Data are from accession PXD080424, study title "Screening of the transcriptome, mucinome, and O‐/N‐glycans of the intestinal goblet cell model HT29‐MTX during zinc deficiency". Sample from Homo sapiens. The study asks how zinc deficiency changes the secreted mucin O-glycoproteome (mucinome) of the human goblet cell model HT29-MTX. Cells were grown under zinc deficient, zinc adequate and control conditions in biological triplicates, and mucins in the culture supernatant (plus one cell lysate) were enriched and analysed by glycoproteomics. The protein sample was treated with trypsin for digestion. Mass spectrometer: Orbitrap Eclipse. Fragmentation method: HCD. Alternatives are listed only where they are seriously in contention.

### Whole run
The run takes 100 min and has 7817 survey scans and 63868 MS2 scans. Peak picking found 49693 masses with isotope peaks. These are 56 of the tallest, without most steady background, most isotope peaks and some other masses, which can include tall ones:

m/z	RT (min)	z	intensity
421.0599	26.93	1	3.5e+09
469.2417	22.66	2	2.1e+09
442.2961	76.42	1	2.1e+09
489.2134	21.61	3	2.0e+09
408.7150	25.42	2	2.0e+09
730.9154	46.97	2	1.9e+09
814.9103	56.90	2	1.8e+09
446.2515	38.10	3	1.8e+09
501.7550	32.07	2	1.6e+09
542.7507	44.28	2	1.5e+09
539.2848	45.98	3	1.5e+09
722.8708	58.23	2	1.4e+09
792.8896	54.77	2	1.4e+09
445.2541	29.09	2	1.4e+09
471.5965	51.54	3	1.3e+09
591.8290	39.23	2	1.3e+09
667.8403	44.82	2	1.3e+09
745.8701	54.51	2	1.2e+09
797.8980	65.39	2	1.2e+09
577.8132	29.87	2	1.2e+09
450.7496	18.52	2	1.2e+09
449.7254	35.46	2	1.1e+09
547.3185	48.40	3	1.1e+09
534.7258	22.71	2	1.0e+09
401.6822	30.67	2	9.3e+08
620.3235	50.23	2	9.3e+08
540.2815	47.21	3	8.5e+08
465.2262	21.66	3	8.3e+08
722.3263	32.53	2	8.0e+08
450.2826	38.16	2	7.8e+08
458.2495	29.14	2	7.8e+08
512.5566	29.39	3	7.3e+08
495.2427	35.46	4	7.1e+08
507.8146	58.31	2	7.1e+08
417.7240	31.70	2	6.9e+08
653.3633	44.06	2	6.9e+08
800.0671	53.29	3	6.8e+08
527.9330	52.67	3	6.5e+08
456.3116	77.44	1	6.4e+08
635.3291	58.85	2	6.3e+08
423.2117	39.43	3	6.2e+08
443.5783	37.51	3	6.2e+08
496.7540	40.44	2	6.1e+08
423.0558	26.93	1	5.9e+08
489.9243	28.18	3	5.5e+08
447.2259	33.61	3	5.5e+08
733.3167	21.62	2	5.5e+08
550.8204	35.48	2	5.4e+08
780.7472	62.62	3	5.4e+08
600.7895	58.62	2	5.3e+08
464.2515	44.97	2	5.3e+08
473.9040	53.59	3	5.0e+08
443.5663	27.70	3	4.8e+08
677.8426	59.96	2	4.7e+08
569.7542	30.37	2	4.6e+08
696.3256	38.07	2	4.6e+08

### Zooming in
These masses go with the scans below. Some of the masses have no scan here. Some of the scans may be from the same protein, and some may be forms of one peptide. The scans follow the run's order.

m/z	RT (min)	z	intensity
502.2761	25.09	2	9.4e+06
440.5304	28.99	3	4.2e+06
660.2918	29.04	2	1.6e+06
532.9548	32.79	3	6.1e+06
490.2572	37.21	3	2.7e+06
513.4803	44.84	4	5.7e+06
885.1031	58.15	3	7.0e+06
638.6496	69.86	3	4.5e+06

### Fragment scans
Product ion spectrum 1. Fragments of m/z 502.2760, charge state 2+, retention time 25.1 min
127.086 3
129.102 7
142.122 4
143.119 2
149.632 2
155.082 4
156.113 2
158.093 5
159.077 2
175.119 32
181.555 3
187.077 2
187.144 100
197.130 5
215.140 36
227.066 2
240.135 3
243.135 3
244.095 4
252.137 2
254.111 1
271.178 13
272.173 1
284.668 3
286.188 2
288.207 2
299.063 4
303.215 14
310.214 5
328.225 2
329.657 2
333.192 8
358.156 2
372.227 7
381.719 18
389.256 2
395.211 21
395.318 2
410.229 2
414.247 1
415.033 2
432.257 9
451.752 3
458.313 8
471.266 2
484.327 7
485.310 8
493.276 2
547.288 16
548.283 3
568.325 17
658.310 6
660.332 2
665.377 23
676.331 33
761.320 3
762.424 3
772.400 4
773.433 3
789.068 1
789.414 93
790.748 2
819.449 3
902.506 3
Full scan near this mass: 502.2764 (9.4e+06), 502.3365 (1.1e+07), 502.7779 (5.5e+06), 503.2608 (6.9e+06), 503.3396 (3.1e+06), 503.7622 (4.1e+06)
Best candidate: TILEDEKR (confident)
Source protein: Low-density lipoprotein receptor (LDLR, P01130)
Peak identities: a2 (187.144) | y6 (789.414) | b2 (215.140) | y5 (676.331) | y1 (175.119) | y6^2+ (395.211) | y4 (547.288) | y2 (303.215) | y3 (432.257) | y5-18 (658.310) | b2-18 (197.130) | y1-17 (158.093) | b3-18 (310.214) | y7^2+ (451.752) | int(LE) (243.135) | y7 (902.506) | b3 (328.225) | y5-18^2+ (329.657) | parent-18^2+ (493.276) | y2-17 (286.188) | y3-18 (414.247)

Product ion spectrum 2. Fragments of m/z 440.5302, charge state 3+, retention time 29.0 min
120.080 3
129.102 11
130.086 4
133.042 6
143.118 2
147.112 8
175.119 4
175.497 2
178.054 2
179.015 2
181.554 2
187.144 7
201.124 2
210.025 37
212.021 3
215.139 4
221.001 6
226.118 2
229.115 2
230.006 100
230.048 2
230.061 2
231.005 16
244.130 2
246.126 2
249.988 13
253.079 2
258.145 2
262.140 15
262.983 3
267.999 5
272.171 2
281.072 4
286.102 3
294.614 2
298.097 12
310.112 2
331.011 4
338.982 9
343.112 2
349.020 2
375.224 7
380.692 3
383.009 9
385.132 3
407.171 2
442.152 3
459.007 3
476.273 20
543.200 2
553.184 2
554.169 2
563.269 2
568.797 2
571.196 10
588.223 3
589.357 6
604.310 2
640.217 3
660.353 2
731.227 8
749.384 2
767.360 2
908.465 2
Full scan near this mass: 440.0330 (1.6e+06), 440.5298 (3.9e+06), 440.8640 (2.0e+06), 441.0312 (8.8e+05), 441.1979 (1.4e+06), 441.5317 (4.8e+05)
Best candidate: C(+57.02)HSGEC(+57.02)ITLDK (confident)
Source protein: Low-density lipoprotein receptor (LDLR, P01130)
Peak identities: y4 (476.273) | y2 (262.140) | b2 (298.097) | y1-18 (129.102) | b5 (571.196) | y1 (147.112) | b6 (731.227) | y3 (375.224) | a1 (133.042) | y5 (589.357) | y1-17 (130.086) | b4 (442.152) | b5^2+ (286.102) | b3 (385.132) | y2-18 (244.130) | b5-18 (553.184) | a5 (543.200) | y6 (749.384)

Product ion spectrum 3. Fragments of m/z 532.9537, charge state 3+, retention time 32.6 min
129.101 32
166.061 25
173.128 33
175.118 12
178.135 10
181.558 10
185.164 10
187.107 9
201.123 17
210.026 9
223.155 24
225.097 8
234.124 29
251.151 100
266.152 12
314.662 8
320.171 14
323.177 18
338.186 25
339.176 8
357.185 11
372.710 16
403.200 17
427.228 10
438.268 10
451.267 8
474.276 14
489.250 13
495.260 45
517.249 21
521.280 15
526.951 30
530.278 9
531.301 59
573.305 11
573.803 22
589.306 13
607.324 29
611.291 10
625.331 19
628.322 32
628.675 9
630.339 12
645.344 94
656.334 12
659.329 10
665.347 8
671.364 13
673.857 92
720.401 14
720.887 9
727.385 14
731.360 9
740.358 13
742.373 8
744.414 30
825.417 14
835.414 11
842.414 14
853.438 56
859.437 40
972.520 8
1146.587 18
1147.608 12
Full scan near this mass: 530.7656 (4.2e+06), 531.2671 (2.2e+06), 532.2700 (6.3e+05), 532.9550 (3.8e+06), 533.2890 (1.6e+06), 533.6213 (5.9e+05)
Best candidate: LHSISSIDVNGGNRK (confident)
Source protein: Low-density lipoprotein receptor (LDLR, P01130)
Peak identities: b2 (251.151) | y6 (645.344) | y13^2+ (673.857) | y5 (531.301) | b8 (853.438) | y14^3+ (495.260) | y8 (859.437) | int(SI-28) (173.128) | y1-18 (129.101) | y6-17 (628.322) | y7 (744.414) | parent-18^3+ (526.951) | b6-18 (607.324) | b3 (338.186) | a2 (223.155) | y11^2+ (573.803) | b6 (625.331) | y11 (1146.587) | y6^2+ (323.177) | int(SI) (201.123) | y7^2+ (372.710) | y10-18^2+ (521.280) | b7-18 (720.401) | y4 (474.276) | y7-17 (727.385) | b3-18 (320.171) | y8-17 (842.414) | y5^2+ (266.152) | y12^2+ (630.339) | b8^2+ (427.228) | y10^2+ (530.278) | y13-17^2+ (665.347) | int(HS) (225.097) | y6-17^2+ (314.662) | b4 (451.267) | y9 (972.520)

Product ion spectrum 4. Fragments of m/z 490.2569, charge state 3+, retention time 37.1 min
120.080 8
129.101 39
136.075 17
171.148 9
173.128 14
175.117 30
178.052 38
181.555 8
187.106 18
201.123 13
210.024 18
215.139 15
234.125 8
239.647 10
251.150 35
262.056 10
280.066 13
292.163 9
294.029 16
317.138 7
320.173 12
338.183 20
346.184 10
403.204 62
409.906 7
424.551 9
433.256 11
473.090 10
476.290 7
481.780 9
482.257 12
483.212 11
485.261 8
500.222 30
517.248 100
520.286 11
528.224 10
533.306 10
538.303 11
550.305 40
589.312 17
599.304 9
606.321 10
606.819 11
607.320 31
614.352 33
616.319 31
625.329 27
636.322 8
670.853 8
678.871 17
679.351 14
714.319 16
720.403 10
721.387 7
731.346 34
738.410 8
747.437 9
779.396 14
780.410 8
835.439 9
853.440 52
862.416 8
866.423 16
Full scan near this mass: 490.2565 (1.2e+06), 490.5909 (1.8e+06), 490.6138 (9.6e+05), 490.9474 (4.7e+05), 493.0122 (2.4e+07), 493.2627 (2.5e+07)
Compared with scan 3, this peptide measures about 128.09 Da lighter. Shared peaks include that scan's b2, b3, b6 and b8. Shifted by that mass: scan 3's y4 to 346.184 (y3 here), y5 to 403.204 (y4 here), y6 to 517.248 (y5 here), y7 to 616.319 (y6 here), y8 to 731.346 (y7 here).
Best candidate: LHSISSIDVNGGNR (confident)
Source protein: Low-density lipoprotein receptor (LDLR, P01130)
Peak identities: y5 (517.248) | y4 (403.204) | b8 (853.440) | b2 (251.150) | y7 (731.346) | y6 (616.319) | b6-18 (607.320) | y5-17 (500.222) | y1 (175.117) | b6 (625.329) | b3 (338.183) | y7-17 (714.319) | int(SI-28) (173.128) | int(SI) (201.123) | b3-18 (320.173) | b5-18 (520.286) | b4-18 (433.256) | b5 (538.303) | b7-18 (720.403) | y3 (346.184) | b8-18 (835.439) | b7 (738.410)

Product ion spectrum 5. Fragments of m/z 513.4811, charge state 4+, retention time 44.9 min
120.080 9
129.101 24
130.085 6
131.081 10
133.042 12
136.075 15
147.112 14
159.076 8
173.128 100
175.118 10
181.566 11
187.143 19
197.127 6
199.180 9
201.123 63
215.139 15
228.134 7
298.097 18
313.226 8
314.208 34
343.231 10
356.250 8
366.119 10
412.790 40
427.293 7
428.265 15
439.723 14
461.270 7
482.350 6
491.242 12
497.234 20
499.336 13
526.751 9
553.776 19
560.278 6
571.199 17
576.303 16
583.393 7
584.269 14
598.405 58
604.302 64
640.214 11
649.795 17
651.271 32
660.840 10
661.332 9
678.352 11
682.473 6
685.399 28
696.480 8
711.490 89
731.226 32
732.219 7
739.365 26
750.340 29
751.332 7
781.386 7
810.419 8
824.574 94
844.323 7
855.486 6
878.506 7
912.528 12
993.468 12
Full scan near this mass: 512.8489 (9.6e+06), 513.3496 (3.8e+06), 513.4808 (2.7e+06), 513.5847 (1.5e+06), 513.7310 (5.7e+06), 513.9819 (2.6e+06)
Against scan 2, this peptide measures about 731.33 Da heavier. Recurring here: that scan's b2, b5 and b6. Moved by the same mass: scan 2's y2 to 993.468 (y8 here).
Best candidate: C(+57.02)HSGEC(+57.02)ITLDKVC(+57.02)NMAR (confident)
Source protein: Low-density lipoprotein receptor (LDLR, P01130)
Peak identities: y10^2+ (604.302) | b6 (731.226) | y5 (651.271) | y6 (750.340) | y8^2+ (497.234) | y9^2+ (553.776) | b2 (298.097) | b5 (571.199) | y7^2+ (439.723) | y8 (993.468) | y4 (491.242) | a1 (133.042) | y11^2+ (660.840) | b6^2+ (366.119) | y1 (175.118) | b7 (844.323)

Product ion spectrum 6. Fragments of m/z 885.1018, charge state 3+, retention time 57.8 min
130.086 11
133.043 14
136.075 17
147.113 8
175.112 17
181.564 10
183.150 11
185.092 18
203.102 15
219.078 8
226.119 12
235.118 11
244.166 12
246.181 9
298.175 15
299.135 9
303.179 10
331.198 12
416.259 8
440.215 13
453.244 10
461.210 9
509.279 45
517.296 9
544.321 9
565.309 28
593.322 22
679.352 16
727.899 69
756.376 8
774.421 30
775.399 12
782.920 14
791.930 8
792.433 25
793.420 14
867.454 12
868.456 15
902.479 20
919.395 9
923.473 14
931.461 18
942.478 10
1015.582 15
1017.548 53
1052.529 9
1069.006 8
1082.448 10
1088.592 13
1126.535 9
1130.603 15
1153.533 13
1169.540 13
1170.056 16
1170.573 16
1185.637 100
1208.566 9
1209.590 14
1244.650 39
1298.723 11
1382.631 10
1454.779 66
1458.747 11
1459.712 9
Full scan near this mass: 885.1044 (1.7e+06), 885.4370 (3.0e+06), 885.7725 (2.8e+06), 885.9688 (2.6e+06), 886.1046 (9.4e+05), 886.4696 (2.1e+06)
Best candidate: TTLSNGGC(+57.02)QYLC(+57.02)LPAPQINPHSPK (confident)
Source protein: Low-density lipoprotein receptor (LDLR, P01130)
Peak identities: y11 (1185.637) | y9 (1017.548) | y9^2+ (509.279) | y7-18 (774.421) | y5 (565.309) | y7 (792.433) | y11^2+ (593.322) | y8-18 (902.479) | b2-18 (185.092) | immonium Y (136.075) | y6 (679.352) | b2 (203.102) | b3-18 (298.175) | y16-17^2+ (923.473) | immonium C(cam) (133.043) | b21-17^2+ (1153.533) | y10 (1088.592) | y3 (331.198) | y4-17^2+ (226.119) | y2 (244.166) | y12 (1298.723) | int(PH) (235.118) | y13 (1458.747) | y1-17 (130.086) | int(PQIN) (453.244) | b10 (1082.448) | b9 (919.395) | y1 (147.113)

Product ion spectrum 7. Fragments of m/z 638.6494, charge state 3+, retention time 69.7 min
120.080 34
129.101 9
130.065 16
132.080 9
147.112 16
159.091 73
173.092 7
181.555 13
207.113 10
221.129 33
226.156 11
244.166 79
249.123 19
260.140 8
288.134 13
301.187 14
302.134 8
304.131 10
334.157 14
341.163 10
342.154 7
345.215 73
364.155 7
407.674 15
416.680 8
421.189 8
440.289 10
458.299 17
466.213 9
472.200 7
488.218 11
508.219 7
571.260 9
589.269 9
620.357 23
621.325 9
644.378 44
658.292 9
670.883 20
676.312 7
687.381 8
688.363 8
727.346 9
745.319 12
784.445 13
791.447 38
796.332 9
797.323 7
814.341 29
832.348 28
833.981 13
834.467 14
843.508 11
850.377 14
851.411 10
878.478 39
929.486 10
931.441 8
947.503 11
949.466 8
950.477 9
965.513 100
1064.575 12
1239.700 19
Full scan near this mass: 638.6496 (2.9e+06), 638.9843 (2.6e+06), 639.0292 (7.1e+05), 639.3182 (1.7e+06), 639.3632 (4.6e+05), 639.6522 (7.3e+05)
Best candidate: C(+57.02)WEKVEVSSNPHRASK (tentative)
Source protein: Cullin-7 (CUL7, Q14999) (or a close relative), if the peptide is right
Peak identities: immonium W (159.091) | b6-18 (814.341) | y1 (147.112) | b6-18^2+ (407.674) | y10-18 (1064.575) | y1-18 (129.101) | b7^2+ (466.213) | b7 (931.441) | b6^2+ (416.680)

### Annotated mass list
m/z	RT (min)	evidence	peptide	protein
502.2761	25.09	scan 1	TILEDEKR	LDLR
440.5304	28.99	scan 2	C(+57.02)HSGEC(+57.02)ITLDK	LDLR
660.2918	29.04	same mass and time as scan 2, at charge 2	C(+57.02)HSGEC(+57.02)ITLDK	LDLR
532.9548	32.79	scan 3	LHSISSIDVNGGNRK	LDLR
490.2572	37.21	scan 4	LHSISSIDVNGGNR	LDLR
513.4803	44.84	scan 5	C(+57.02)HSGEC(+57.02)ITLDKVC(+57.02)NMAR	LDLR
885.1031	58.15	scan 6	TTLSNGGC(+57.02)QYLC(+57.02)LPAPQINPHSPK	LDLR
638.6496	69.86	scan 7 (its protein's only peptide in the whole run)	C(+57.02)WEKVEVSSNPHRASK (uncertain)	CUL7 (or a close relative), if the peptide is right (rests on one peptide)

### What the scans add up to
- Scans 1, 2, 3, 4, 5 and 6: 6 peptides of Low-density lipoprotein receptor (LDLR, P01130). These scans cover residues 284-300, 582-604 and 670-693 of its 860 residues.